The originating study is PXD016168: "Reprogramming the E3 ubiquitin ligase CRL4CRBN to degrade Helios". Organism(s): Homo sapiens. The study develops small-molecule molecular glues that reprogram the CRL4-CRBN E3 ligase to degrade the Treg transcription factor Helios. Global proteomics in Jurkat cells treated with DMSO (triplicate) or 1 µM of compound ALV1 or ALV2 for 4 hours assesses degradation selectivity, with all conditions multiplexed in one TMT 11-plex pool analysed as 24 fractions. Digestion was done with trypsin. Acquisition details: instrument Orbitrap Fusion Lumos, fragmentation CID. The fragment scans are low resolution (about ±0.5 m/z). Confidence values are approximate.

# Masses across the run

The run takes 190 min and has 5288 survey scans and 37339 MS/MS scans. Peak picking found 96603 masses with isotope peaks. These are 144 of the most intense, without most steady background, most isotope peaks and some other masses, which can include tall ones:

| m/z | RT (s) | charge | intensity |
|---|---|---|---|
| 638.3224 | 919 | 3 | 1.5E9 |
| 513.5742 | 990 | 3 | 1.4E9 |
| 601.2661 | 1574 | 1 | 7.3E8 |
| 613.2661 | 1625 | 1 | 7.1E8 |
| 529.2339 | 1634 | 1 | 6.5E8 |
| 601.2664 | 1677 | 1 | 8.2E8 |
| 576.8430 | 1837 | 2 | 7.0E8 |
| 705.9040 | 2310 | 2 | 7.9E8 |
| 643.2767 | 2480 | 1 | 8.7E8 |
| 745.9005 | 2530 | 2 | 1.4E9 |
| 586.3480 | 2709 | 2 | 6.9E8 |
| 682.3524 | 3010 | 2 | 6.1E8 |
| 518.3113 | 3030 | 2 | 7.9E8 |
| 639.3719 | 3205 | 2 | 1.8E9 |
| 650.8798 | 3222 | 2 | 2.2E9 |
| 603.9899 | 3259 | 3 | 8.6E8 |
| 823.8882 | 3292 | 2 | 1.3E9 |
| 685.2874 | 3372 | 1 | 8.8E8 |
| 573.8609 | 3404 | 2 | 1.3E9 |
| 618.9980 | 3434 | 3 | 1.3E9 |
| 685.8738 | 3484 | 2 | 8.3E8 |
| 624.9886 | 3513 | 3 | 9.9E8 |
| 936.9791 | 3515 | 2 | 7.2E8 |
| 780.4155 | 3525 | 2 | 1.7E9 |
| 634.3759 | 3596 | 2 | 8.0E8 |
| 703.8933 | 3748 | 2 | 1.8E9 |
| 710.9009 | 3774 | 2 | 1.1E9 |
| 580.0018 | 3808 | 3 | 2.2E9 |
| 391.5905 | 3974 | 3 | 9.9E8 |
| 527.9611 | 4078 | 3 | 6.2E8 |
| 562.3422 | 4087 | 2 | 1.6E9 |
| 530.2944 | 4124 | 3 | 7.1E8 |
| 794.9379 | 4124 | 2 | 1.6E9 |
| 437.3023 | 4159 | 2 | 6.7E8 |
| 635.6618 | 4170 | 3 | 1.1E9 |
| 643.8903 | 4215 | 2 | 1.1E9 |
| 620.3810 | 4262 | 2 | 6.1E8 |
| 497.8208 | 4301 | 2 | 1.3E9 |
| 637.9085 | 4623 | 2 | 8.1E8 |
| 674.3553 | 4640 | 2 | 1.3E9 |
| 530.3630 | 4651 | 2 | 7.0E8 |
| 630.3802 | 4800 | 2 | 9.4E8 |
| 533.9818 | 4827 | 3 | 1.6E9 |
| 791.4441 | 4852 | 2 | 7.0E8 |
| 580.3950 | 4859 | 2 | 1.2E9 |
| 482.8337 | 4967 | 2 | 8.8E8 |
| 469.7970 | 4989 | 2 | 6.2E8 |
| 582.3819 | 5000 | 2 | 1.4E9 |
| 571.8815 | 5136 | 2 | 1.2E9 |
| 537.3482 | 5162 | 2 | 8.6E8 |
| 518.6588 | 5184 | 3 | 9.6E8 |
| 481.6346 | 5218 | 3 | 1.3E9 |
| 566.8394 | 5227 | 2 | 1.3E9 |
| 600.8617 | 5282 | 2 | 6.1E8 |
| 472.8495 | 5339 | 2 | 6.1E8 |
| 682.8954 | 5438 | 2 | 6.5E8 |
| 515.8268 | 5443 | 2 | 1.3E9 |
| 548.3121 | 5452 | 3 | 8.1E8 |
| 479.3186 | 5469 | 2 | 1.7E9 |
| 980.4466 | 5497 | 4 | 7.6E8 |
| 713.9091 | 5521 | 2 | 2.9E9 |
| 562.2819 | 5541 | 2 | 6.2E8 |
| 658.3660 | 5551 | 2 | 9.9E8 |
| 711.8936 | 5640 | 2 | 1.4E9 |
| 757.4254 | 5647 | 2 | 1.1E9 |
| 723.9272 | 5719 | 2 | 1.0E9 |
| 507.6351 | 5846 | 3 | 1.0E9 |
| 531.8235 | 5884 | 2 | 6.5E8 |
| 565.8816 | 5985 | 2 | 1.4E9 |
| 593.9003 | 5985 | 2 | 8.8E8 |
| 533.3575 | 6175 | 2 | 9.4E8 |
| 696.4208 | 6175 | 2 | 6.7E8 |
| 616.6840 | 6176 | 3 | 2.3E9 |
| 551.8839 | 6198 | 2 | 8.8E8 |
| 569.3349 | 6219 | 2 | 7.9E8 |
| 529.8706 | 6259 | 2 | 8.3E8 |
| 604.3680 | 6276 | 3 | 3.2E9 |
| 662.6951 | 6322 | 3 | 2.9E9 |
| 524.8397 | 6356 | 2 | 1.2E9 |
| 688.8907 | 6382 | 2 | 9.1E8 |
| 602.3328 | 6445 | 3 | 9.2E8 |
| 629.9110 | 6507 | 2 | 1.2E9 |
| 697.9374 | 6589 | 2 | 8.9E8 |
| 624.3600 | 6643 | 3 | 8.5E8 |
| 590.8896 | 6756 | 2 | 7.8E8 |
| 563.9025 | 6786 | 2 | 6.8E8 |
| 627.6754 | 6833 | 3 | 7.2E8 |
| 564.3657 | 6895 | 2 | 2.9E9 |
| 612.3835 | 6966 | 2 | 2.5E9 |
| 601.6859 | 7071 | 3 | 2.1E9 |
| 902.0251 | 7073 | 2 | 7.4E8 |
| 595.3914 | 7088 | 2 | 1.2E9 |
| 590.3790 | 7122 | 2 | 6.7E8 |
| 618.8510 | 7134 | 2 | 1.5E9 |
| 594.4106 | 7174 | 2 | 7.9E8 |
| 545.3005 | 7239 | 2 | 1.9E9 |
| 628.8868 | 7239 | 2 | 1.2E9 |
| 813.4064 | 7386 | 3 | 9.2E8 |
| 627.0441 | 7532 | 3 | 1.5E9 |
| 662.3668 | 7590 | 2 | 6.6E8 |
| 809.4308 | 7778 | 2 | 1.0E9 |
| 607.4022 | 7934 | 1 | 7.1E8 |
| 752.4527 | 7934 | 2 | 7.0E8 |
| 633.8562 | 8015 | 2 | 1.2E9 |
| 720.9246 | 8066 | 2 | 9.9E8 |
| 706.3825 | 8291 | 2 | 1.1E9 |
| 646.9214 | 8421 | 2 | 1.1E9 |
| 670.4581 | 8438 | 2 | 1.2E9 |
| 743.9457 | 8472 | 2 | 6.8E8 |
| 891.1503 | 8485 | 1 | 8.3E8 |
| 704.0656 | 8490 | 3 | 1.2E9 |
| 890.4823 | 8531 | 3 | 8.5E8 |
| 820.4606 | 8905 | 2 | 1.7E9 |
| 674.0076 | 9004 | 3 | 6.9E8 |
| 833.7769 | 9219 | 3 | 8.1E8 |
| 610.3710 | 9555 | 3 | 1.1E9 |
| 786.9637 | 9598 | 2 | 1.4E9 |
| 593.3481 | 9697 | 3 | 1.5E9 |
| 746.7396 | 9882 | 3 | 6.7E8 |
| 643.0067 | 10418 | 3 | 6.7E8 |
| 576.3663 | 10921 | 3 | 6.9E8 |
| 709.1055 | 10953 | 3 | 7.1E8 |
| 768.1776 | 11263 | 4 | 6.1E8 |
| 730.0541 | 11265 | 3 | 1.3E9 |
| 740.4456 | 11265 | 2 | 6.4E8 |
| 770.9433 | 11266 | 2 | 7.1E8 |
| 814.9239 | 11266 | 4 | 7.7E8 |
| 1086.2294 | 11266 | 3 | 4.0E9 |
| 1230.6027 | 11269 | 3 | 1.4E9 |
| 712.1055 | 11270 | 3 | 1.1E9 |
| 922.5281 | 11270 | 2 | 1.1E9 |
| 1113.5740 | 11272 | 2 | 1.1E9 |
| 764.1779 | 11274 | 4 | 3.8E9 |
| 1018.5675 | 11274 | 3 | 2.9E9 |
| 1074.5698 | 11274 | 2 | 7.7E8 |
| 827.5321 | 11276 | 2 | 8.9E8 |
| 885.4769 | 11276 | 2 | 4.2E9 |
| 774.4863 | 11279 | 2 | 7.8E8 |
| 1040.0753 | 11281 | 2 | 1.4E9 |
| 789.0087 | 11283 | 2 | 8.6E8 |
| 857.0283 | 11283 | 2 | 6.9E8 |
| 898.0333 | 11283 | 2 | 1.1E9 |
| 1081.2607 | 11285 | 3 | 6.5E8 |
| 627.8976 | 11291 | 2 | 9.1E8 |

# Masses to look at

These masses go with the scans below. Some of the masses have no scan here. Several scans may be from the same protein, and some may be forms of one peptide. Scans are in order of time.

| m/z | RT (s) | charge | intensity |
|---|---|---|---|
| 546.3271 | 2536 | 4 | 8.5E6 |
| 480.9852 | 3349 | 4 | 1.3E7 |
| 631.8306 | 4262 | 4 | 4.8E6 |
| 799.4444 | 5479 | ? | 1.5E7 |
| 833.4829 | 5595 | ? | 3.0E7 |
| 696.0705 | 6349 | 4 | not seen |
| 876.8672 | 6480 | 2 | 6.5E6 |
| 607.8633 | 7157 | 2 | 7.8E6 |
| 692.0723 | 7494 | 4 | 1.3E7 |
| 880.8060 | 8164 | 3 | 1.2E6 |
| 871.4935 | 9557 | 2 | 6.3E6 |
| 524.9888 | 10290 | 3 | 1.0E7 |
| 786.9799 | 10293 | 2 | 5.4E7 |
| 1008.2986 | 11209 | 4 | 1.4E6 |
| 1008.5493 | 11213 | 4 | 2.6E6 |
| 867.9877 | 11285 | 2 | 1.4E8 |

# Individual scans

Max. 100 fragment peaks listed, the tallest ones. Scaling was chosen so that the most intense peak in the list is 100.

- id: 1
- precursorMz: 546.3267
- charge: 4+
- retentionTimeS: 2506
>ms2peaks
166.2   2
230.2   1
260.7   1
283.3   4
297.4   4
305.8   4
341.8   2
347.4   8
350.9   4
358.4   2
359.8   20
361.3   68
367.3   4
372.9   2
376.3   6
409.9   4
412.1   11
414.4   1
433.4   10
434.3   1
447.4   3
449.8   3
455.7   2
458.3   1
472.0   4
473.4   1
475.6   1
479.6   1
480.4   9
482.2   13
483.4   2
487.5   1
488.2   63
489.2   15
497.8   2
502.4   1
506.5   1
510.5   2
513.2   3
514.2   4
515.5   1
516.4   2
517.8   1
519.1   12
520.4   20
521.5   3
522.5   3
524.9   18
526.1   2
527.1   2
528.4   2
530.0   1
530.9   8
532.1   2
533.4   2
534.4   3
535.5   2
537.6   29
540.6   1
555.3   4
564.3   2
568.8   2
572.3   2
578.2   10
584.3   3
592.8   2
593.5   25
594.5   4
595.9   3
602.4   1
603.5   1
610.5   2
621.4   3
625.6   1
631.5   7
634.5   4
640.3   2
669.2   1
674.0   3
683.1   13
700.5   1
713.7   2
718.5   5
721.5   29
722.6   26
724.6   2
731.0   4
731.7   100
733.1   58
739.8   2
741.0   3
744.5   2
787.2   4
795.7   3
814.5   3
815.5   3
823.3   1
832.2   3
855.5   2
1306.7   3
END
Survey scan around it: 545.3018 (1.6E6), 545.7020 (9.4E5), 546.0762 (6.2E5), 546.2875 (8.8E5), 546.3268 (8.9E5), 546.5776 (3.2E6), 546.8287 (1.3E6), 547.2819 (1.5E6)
Marked peaks: 376.3 (y1 +K(+229.16)); 433.4 (y2 +G); 520.4 (y3 +S); 621.4 (y4 +T); 718.5 (y5 +P); 359.8 (y5^2); 634.5 (y10^2); 683.1 (y11^2 +P); 731.7 (y12^2 +P); 488.2 (y12^3); 795.7 (y13^2 +Q); 530.9 (y13^3); 367.3 (b1 +(+229.16)-H); 480.4 (b2 +L); 593.5 (b3 +L); 297.4 (b3^2); 721.5 (b4 +Q); 361.3 (b4^2); 409.9 (b5^2 +P); 733.1 (b11^2); 832.2 (b13^2 +PT); 358.4 (y1-H2O); 674.0 (y11-H2O^2); 482.2 (y12-H2O^3); 524.9 (y13-H2O^3); 434.3 (y2 M+1); 521.5 (y3 M+1); 594.5 (b3 M+1)
Likeliest peptide: (+229.16)-HLLQPPPRPAQPTSGK(+229.16) (0.99)

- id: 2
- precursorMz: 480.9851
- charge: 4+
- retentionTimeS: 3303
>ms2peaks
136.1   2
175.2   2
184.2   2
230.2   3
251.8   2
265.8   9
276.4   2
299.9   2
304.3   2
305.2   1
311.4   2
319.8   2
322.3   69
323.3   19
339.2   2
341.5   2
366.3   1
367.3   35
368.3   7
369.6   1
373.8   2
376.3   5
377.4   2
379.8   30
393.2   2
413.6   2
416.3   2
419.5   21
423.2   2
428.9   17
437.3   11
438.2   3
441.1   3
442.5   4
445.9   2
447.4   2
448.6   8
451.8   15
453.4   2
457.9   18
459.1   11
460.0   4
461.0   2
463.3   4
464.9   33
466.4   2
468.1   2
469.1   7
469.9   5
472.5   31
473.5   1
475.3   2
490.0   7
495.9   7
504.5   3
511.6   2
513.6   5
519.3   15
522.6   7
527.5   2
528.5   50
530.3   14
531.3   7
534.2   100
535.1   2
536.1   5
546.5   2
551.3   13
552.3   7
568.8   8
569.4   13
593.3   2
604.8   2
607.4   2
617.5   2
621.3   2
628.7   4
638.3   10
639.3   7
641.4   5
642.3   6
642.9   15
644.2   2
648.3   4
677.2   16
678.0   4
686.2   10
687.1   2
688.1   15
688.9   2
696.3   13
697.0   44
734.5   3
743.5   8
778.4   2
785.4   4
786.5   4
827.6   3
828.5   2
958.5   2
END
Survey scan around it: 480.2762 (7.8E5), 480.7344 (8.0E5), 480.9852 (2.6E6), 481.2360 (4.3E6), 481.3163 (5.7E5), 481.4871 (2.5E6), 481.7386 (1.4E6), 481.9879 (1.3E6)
Marked peaks: 322.3 (y2 +FR); 437.3 (y3 +D); 551.3 (y4 +N); 638.3 (y5 +S); 785.4 (y6 +F); 464.9 (y12^3); 519.3 (y13^3 +Y); 367.3 (b1 +(+229.16)-H); 530.3 (b2 +Y); 265.8 (b2^2); 827.6 (b5 +PSI); 568.8 (b8^2 +HGD); 379.8 (b8^3); 428.9 (b9^3 +F); 686.2 (b10^2 +S); 457.9 (b10^3); 621.3 (y5-NH3); 534.2 (b12^3 or y4-NH3); 696.3 (y12^2 or b4-H2O); 368.3 (b1 M+1); 438.2 (y3 M+1)
Likeliest peptide: (+229.16)-HYPSIHGDFSNDFR (0.99)

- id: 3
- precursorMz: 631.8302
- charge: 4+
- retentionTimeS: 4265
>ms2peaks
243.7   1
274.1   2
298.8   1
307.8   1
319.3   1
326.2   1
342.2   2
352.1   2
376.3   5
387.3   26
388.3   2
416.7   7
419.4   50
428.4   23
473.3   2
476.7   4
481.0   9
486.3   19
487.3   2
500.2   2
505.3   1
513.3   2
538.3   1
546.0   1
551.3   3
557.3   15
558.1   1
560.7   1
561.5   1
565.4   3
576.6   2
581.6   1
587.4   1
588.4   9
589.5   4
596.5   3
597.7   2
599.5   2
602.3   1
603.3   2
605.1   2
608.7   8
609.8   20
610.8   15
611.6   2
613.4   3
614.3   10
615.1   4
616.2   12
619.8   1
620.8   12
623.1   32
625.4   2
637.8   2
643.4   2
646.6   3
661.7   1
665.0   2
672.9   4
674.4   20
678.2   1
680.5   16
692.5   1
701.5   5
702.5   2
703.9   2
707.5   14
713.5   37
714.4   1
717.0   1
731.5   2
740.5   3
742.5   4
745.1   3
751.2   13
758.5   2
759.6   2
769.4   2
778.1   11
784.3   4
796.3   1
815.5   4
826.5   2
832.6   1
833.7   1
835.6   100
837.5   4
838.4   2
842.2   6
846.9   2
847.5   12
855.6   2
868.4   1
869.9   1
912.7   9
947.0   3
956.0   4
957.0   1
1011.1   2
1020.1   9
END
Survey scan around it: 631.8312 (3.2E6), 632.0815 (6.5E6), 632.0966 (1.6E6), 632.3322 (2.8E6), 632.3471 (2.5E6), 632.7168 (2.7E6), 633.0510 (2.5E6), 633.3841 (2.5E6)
Marked peaks: 387.3 (y3 +LVR); 486.3 (y4 +V); 614.3 (y5 +Q); 701.5 (y6 +S); 758.5 (y7 +G); 428.4 (y8^2 +P); 672.9 (b10^2); 778.1 (b12^2 +PL); 835.6 (b13^2 +D); 912.7 (b15^2 +PG); 1020.1 (b17^2 +SQ); 596.5 (y5-H2O); 740.5 (y7-H2O); 837.5 (y8-H2O); 487.3 (y4 M+1); 702.5 (y6 M+1); 838.4 (y8-H2O M+1)
Likeliest peptide: (+229.16)-GEQADHFTQTPLDPGSQVLVR (0.99)

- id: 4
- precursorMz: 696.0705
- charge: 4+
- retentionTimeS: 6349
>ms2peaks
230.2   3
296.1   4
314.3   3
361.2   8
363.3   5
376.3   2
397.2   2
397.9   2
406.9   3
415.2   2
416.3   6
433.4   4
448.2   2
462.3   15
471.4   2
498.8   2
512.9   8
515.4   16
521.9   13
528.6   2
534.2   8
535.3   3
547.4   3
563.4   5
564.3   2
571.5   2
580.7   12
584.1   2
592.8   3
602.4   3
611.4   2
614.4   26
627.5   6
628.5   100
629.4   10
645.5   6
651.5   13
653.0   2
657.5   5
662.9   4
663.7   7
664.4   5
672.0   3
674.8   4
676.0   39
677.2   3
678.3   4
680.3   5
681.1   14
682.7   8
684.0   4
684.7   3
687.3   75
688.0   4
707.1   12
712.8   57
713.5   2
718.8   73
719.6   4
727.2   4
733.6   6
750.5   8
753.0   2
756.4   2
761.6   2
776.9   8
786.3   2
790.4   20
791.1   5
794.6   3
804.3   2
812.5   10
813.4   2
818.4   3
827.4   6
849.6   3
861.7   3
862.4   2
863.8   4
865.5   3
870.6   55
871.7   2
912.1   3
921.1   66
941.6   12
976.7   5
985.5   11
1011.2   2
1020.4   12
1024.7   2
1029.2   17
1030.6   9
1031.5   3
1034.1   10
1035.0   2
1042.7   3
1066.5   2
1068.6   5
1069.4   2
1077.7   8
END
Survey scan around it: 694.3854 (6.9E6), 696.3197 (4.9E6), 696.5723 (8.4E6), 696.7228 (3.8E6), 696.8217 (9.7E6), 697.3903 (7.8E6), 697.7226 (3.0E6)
Marked peaks: 1066.5 (y8); 534.2 (y8^2); 676.0 (y10^2 +FH); 733.6 (y11^2 +D); 870.6 (y13^2 +C(+57.02)N); 580.7 (y13^3); 921.1 (y14^2 +T); 614.4 (y14^3); 985.5 (y15^2 +E); 1029.2 (y16^2 +S); 1077.7 (y17^2 +P); 718.8 (y17^3); 515.4 (b3 +(+229.16)-VGE); 628.5 (b4 +L); 812.5 (b6 +PS); 941.6 (b7 +E); 1042.7 (b8 +T); 794.6 (b6-H2O); 629.4 (b4 M+1); 813.4 (b6 M+1)
Likeliest peptide: (+229.16)-VGELPSETC(+57.02)NDFHPM(+15.99)FFTHDR (0.99)

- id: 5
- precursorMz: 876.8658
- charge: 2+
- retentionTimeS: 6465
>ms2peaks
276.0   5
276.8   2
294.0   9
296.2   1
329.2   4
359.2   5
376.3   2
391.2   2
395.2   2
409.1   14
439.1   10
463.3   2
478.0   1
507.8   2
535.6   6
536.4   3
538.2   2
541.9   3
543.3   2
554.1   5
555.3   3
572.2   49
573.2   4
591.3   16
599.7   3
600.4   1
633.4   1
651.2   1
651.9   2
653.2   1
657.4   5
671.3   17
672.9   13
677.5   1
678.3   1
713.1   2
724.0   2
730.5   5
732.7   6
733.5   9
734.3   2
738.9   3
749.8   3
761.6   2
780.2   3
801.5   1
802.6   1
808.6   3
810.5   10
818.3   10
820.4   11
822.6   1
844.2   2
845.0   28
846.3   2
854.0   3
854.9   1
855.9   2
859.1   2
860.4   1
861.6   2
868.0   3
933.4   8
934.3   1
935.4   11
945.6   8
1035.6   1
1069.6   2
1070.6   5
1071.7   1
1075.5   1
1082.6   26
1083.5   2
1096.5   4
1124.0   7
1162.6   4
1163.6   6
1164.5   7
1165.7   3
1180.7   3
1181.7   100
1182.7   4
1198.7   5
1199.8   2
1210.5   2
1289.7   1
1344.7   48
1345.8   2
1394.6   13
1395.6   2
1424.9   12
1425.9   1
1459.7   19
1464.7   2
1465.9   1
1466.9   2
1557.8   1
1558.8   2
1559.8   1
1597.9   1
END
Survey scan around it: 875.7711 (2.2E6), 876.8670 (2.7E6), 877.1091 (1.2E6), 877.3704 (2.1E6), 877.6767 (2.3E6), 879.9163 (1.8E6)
Marked peaks: 294.0 (y2 +C(+57.02)N(+0.98)); 409.1 (y3 +D); 572.2 (y4 +Y); 671.3 (y5 +V); 818.3 (y6 +F); 933.4 (y7 +D); 1096.5 (y8 +Y); 1210.5 (y9 +N); 1394.6 (y11 +PS); 359.2 (b1 +(+229.16)-E); 543.3 (b3 +PS); 657.4 (b4 +N); 820.4 (b5 +Y); 935.4 (b6 +D); 1082.6 (b7 +F); 1181.7 (b8 +V); 1344.7 (b9 +Y); 1459.7 (b10 +D); 276.0 (y2-H2O); 1163.6 (b8-H2O); 1164.5 (b8-NH3); 868.0 (precursor-H2O^2); 573.2 (y4 M+1); 934.3 (y7 M+1); 1083.5 (b7 M+1); 1165.7 (b8-NH3 M+1); 1182.7 (b8 M+1); 1345.8 (b9 M+1); 1395.6 (y11 M+1)
Likeliest peptide: (+229.16)-EPSNYDFVYDC(+57.02)N(+0.98) (0.99)

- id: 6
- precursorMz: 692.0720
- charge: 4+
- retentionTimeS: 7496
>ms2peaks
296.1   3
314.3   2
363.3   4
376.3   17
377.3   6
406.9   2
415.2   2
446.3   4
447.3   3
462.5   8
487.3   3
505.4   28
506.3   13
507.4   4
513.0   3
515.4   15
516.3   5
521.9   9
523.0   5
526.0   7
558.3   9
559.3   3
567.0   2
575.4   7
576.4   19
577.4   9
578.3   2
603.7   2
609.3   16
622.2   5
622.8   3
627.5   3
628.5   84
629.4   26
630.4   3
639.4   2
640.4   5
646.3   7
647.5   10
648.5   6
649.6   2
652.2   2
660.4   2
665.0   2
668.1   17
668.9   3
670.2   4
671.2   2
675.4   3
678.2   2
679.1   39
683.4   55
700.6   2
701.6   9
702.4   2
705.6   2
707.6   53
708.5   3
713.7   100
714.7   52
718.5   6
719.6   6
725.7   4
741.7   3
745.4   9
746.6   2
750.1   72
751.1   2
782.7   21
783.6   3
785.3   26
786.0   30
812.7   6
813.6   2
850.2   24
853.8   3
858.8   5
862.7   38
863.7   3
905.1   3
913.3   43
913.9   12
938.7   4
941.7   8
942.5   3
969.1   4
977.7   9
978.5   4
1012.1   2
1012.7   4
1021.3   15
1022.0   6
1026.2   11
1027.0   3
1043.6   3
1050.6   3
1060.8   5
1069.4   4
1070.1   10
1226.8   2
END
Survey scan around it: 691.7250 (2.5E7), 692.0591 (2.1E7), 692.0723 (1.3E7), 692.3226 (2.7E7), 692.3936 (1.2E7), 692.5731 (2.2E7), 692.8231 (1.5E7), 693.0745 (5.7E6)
Compared with scan 4, this peptide measures about 15.99 Da lighter. Shared peaks include that scan's b3, b4 and b7. Moved by the same mass, divided by the ion's charge: that scan's y8 to 1050.6, y10^2 to 668.1, y13^2 to 862.7, y14^2 to 913.3, y14^3 to 609.3.
Marked peaks: 1050.6 (y8); 668.1 (y10^2 +FH); 782.7 (y12^2 +ND); 862.7 (y13^2 +C(+57.02)); 913.3 (y14^2 +T); 609.3 (y14^3); 977.7 (y15^2 +E); 1021.3 (y16^2 +S); 713.7 (y17^3 +P); 515.4 (b3 +(+229.16)-VGE); 628.5 (b4 +L); 941.7 (b7 +PSE); 487.3 (a3); 521.9 (b8^2 or y12^3); 516.3 (b3 M+1); 629.4 (b4 M+1); 942.5 (b7 M+1)
Likeliest peptide: (+229.16)-VGELPSETC(+57.02)NDFHPMFFTHDR (0.99)

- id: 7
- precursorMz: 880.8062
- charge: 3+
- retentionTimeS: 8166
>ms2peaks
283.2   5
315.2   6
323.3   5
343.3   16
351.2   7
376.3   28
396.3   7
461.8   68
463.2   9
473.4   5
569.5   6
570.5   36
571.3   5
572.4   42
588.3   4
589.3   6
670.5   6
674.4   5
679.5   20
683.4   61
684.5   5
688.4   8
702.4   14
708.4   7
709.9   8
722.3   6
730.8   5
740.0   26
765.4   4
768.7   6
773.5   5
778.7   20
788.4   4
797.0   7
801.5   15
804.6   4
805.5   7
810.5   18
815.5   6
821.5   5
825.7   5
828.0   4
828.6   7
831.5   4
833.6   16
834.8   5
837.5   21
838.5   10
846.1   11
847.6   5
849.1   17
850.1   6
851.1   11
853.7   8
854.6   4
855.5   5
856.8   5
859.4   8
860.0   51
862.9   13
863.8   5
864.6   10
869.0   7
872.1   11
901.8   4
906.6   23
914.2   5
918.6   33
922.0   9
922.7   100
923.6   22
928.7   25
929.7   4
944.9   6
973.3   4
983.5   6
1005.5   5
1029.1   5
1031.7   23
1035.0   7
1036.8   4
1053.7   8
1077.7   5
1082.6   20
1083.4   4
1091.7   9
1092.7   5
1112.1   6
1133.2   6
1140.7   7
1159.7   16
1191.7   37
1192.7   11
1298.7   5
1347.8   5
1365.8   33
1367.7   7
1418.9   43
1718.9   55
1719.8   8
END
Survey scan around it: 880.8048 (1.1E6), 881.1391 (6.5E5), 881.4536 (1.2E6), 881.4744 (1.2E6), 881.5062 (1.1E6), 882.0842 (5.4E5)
Marked peaks: 376.3 (y1 +K(+229.16)); 572.4 (y3 +PV); 768.7 (y5 +PV); 825.7 (y6 +G); 922.7 (y7 +P); 461.8 (y7^2); 1031.7 (b7); 1159.7 (b8 +Q); 688.4 (b10^2 +TD); 810.5 (b12^2 +ED); 1718.9 (b13 +V); 860.0 (b13^2); 679.5 (b10-H2O^2); 801.5 (b12-H2O^2); 851.1 (b13-H2O^2); 918.6 (y15^2 or b6); 923.6 (y7 M+1); 1719.8 (b13 M+1)
Likeliest peptide: (+229.16)-ESEETIIQTDEDVPGPVPVK(+229.16) (0.90)

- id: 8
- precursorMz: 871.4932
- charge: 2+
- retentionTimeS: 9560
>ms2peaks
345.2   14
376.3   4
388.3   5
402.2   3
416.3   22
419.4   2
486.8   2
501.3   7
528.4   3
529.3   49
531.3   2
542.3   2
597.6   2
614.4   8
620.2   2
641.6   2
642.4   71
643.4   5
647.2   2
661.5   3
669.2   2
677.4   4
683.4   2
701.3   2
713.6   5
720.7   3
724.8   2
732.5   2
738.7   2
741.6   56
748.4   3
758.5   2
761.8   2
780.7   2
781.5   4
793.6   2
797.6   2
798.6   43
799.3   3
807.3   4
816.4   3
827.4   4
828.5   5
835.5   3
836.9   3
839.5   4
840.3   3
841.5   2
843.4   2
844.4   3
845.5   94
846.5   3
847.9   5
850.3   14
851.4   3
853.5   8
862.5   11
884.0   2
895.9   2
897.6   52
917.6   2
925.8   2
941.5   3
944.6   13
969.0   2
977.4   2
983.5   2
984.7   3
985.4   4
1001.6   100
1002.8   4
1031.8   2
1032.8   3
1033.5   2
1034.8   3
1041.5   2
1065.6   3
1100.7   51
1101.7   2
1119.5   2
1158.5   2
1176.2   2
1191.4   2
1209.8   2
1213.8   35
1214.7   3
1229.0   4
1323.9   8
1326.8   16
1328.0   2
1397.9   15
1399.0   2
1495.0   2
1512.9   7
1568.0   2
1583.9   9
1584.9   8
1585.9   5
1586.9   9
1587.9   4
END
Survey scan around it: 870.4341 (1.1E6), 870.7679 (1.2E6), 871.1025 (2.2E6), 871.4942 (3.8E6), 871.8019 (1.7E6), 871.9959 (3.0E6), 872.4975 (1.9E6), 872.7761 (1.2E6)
Marked peaks: 419.4 (y3 +PFR); 677.4 (y6 +GSN); 748.4 (y7 +A); 845.5 (y8 +P); 944.6 (y9 +V); 1001.6 (y10 +G); 1100.7 (y11 +V); 1213.8 (y12 +L); 1326.8 (y13 +L); 1397.9 (y14 +A); 345.2 (b1 +(+229.16)-D); 416.3 (b2 +A); 529.3 (b3 +L); 642.4 (b4 +L); 741.6 (b5 +V); 798.6 (b6 +G); 897.6 (b7 +V); 1209.8 (b11); 1323.9 (b12 +N); 1568.0 (b14 +PF); 827.4 (y8-H2O); 828.5 (y8-NH3); 983.5 (y10-H2O); 388.3 (a2); 614.4 (a4); 713.6 (a5); 862.5 (precursor-H2O^2); 643.4 (b4 M+1); 846.5 (y8 M+1); 1002.8 (y10 M+1); 1101.7 (y11 M+1); 1214.7 (y12 M+1); 1328.0 (y13 M+1); 1399.0 (y14 M+1)
Likeliest peptide: (+229.16)-DALLVGVPAGSNPFR (0.99)

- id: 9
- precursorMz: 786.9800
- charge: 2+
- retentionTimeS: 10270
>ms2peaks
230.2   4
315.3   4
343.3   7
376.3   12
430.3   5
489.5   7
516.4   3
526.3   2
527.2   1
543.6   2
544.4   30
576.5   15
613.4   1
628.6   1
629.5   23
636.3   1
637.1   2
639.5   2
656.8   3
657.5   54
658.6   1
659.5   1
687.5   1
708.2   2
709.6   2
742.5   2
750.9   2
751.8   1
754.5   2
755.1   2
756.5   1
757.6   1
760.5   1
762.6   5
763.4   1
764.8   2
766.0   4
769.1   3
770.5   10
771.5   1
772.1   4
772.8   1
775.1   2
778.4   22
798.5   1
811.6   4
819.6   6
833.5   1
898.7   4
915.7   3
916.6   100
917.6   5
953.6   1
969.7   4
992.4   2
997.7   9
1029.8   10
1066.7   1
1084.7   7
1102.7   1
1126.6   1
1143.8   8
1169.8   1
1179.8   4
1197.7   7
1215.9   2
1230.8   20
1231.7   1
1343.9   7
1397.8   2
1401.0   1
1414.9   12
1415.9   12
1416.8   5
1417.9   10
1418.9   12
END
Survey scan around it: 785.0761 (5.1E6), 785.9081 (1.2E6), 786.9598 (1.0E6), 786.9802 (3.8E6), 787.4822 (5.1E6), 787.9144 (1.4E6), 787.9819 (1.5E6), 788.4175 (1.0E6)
Marked peaks: 376.3 (y1 +K(+229.16)); 489.5 (y2 +L); 576.5 (y3 +S); 762.6 (y4 +W); 819.6 (y5 +G); 916.6 (y6 +P); 1029.8 (y7 +L); 1143.8 (y8 +N); 1230.8 (y9 +S); 343.3 (b1 +(+229.16)-L); 430.3 (b2 +S); 544.4 (b3 +N); 657.5 (b4 +L); 811.6 (b6 +PG); 997.7 (b7 +W); 1084.7 (b8 +S); 1197.7 (b9 +L); 898.7 (y6-H2O); 526.3 (b3-H2O); 1179.8 (b9-H2O); 315.3 (a1); 516.4 (a3); 629.5 (a4); 969.7 (a7); 778.4 (precursor-H2O^2); 527.2 (b3-H2O M+1); 658.6 (b4 M+1); 763.4 (y4 M+1); 917.6 (y6 M+1); 1231.7 (y9 M+1)
Likeliest peptide: (+229.16)-LSNLPGWSLK(+229.16) (0.99)

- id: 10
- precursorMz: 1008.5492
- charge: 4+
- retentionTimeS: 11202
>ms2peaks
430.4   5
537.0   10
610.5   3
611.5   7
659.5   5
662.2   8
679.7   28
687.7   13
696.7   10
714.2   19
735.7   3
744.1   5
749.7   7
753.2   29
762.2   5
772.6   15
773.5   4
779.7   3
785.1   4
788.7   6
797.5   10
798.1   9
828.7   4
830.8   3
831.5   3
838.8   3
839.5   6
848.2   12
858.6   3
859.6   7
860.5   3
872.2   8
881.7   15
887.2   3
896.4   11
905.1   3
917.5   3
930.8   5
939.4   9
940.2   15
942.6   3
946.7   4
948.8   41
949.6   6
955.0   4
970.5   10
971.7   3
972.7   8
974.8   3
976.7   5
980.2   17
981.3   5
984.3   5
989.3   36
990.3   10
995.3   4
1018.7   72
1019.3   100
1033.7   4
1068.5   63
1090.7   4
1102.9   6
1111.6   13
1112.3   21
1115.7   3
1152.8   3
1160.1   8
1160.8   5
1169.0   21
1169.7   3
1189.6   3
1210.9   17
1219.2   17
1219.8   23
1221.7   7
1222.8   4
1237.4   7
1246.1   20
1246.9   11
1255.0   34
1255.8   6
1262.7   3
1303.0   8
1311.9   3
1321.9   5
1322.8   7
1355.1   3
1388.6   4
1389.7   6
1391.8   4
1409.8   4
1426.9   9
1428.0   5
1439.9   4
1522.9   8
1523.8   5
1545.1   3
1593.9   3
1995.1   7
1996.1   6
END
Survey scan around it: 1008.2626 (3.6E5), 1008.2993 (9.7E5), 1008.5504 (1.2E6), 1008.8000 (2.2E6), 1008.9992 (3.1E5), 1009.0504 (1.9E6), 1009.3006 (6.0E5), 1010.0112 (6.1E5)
Marked peaks: 687.7 (y6); 972.7 (y9 +PTS); 1426.9 (y11 +PK(+229.16)); 714.2 (y11^2); 970.5 (y17^2); 1018.7 (y18^2 +P); 679.7 (y18^3); 1068.5 (y19^2 +V); 1111.6 (y20^2 +S); 1169.0 (y21^2 +N); 1219.2 (y22^2 +T); 1255.0 (y23^2 +A); 659.5 (b5); 772.6 (b6 +L); 859.6 (b7 +S); 946.7 (b8 +S); 1033.7 (b9 +S); 1090.7 (b10 +G); 1221.7 (b11 +M); 1322.8 (b12 +T); 1522.9 (b14 +SI); 1593.9 (b15 +A); 797.5 (b15^2); 848.2 (b16^2 +T); 948.8 (b18^2 +NS); 1995.1 (b19 +V); 1391.8 (b13-H2O); 939.4 (b18-H2O^2); 989.3 (b19-H2O^2); 1246.1 (y23-H2O^2 or y23-NH3^2); 1303.0 (b26^2 or y24-NH3^2); 773.5 (b6 M+1); 860.5 (b7 M+1); 1428.0 (y11 M+1); 1523.8 (b14 M+1); 1996.1 (b19 M+1)
Likeliest peptide: (+229.16)-TVGTALSSSGMTSIATNSVPPVSSAAPK(+229.16)PTSWAAIAR at M+1 (0.98)

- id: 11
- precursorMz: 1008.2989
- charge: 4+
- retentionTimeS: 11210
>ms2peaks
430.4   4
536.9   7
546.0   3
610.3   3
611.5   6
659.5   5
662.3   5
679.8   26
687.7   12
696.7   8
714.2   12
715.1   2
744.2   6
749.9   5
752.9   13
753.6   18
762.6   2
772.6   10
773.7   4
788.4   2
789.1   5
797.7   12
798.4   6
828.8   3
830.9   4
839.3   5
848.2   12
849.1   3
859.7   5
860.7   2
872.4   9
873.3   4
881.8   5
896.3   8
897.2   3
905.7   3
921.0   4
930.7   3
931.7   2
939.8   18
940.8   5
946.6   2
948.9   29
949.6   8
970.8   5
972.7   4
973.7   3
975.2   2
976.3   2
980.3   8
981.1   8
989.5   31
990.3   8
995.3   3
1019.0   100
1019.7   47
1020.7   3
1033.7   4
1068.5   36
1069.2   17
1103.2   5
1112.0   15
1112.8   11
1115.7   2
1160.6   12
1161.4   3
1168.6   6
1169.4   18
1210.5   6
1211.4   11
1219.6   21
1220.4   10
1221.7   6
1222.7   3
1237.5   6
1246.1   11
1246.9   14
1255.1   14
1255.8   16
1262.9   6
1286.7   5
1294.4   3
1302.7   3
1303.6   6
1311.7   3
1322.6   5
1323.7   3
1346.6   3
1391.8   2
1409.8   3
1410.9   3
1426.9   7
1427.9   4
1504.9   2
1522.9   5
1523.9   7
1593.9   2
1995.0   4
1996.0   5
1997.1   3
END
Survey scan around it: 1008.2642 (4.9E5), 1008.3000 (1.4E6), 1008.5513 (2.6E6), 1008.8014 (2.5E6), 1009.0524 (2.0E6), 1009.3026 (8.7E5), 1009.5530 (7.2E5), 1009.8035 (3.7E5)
Marked peaks: 687.7 (y6); 972.7 (y9 +PTS); 1426.9 (y11 +PK(+229.16)); 714.2 (y11^2); 872.4 (y15^2); 1019.0 (y18^2 +PPV); 679.8 (y18^3); 1068.5 (y19^2 +V); 1112.0 (y20^2 +S); 1168.6 (y21^2 +N); 1219.6 (y22^2 +T); 1255.1 (y23^2 +A); 981.1 (y27^3); 659.5 (b5); 772.6 (b6 +L); 859.7 (b7 +S); 946.6 (b8 +S); 1033.7 (b9 +S); 1221.7 (b11 +GM); 1322.6 (b12 +T); 1522.9 (b14 +SI); 1593.9 (b15 +A); 797.7 (b15^2); 848.2 (b16^2 +T); 948.9 (b18^2 +NS); 1995.0 (b19 +V); 1504.9 (b14-H2O); 939.8 (b18-H2O^2); 989.5 (b19-H2O^2); 1246.1 (y23-H2O^2 or y23-NH3^2); 773.7 (b6 M+1); 860.7 (b7 M+1); 973.7 (y9 M+1); 1323.7 (b12 M+1); 1427.9 (y11 M+1); 1996.0 (b19 M+1)
Likeliest peptide: (+229.16)-TVGTALSSSGMTSIATNSVPPVSSAAPK(+229.16)PTSWAAIAR (0.99)

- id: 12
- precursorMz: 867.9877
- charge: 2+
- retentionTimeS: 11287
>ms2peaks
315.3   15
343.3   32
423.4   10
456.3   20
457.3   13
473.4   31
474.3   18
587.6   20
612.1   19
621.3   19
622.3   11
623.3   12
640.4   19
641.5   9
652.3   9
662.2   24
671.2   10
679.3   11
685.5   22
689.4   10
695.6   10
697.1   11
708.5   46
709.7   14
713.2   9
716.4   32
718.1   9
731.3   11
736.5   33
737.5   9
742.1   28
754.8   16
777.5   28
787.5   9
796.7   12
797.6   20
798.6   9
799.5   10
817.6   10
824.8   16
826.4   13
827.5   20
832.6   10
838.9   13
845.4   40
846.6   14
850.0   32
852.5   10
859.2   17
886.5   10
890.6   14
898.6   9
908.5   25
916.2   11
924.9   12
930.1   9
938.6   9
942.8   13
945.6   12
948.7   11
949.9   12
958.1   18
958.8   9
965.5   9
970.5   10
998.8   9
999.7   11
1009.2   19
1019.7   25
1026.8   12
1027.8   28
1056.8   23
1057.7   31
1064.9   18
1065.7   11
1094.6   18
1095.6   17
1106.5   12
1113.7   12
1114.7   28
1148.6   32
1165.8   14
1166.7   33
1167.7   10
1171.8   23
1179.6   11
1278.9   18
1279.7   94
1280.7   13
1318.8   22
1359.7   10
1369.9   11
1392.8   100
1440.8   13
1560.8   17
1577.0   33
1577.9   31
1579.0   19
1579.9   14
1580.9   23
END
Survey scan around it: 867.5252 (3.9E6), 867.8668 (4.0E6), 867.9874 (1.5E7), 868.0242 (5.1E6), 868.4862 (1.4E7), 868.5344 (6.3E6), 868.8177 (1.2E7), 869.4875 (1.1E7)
Marked peaks: 777.5 (y6); 890.6 (y7 +L); 1019.7 (y8 +E); 1148.6 (y9 +E); 1279.7 (y10 +M); 640.4 (y10^2); 1392.8 (y11 +L); 697.1 (y11^2); 343.3 (b1 +(+229.16)-L); 456.3 (b2 +L); 587.6 (b3 +M); 716.4 (b4 +E); 845.4 (b5 +E); 1057.7 (b7 +LV); 1171.8 (b8 +N); 1318.8 (b9 +F); 1560.8 (b11 +IE); 827.5 (b5-H2O); 315.3 (a1); 817.6 (a5); 859.2 (precursor-H2O^2); 846.6 (b5 M+1); 1280.7 (y10 M+1)
Likeliest peptide: (+229.16)-LLMEELVNFIER (0.99)

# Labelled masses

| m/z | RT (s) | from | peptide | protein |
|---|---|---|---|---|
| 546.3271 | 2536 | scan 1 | (+229.16)-HLLQPPPRPAQPTSGK(+229.16) | INTS9 |
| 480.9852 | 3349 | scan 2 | (+229.16)-HYPSIHGDFSNDFR | INTS9 |
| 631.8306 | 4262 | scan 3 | (+229.16)-GEQADHFTQTPLDPGSQVLVR | AARSD1 |
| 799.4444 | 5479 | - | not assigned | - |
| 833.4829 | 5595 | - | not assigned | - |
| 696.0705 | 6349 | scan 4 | (+229.16)-VGELPSETC(+57.02)NDFHPM(+15.99)FFTHDR | ELMO1 |
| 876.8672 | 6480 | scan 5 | (+229.16)-EPSNYDFVYDC(+57.02)N(+0.98) | ELMO1 |
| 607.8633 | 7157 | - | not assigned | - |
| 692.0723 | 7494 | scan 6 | (+229.16)-VGELPSETC(+57.02)NDFHPMFFTHDR | ELMO1 |
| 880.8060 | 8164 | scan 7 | (+229.16)-ESEETIIQTDEDVPGPVPVK(+229.16) | PTPRK |
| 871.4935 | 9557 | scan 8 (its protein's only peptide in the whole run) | (+229.16)-DALLVGVPAGSNPFR | GNG10 (rests on one peptide) |
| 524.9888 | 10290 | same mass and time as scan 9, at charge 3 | (+229.16)-LSNLPGWSLK(+229.16) | INTS9 |
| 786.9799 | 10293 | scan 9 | (+229.16)-LSNLPGWSLK(+229.16) | INTS9 |
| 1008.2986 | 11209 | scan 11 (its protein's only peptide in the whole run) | (+229.16)-TVGTALSSSGMTSIATNSVPPVSSAAPK(+229.16)PTSWAAIAR | YTHDF3 (rests on one peptide) |
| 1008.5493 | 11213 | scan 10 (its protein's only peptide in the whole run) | (+229.16)-TVGTALSSSGMTSIATNSVPPVSSAAPK(+229.16)PTSWAAIAR at M+1 | YTHDF3 (rests on one peptide) |
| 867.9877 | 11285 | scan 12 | (+229.16)-LLMEELVNFIER | INTS9 |

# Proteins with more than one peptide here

- Scans 1, 2, 9 and 12: 4 peptides of Integrator complex subunit 9 (INTS9, Q9NV88). These scans cover residues 49-58, 135-146, 375-388 and 551-566 of its 658 residues.
- Scans 4, 5 and 6: 2 peptides of Engulfment and cell motility protein 1 (ELMO1, Q92556). These scans cover residues 430-450 and 716-727 of its 727 residues.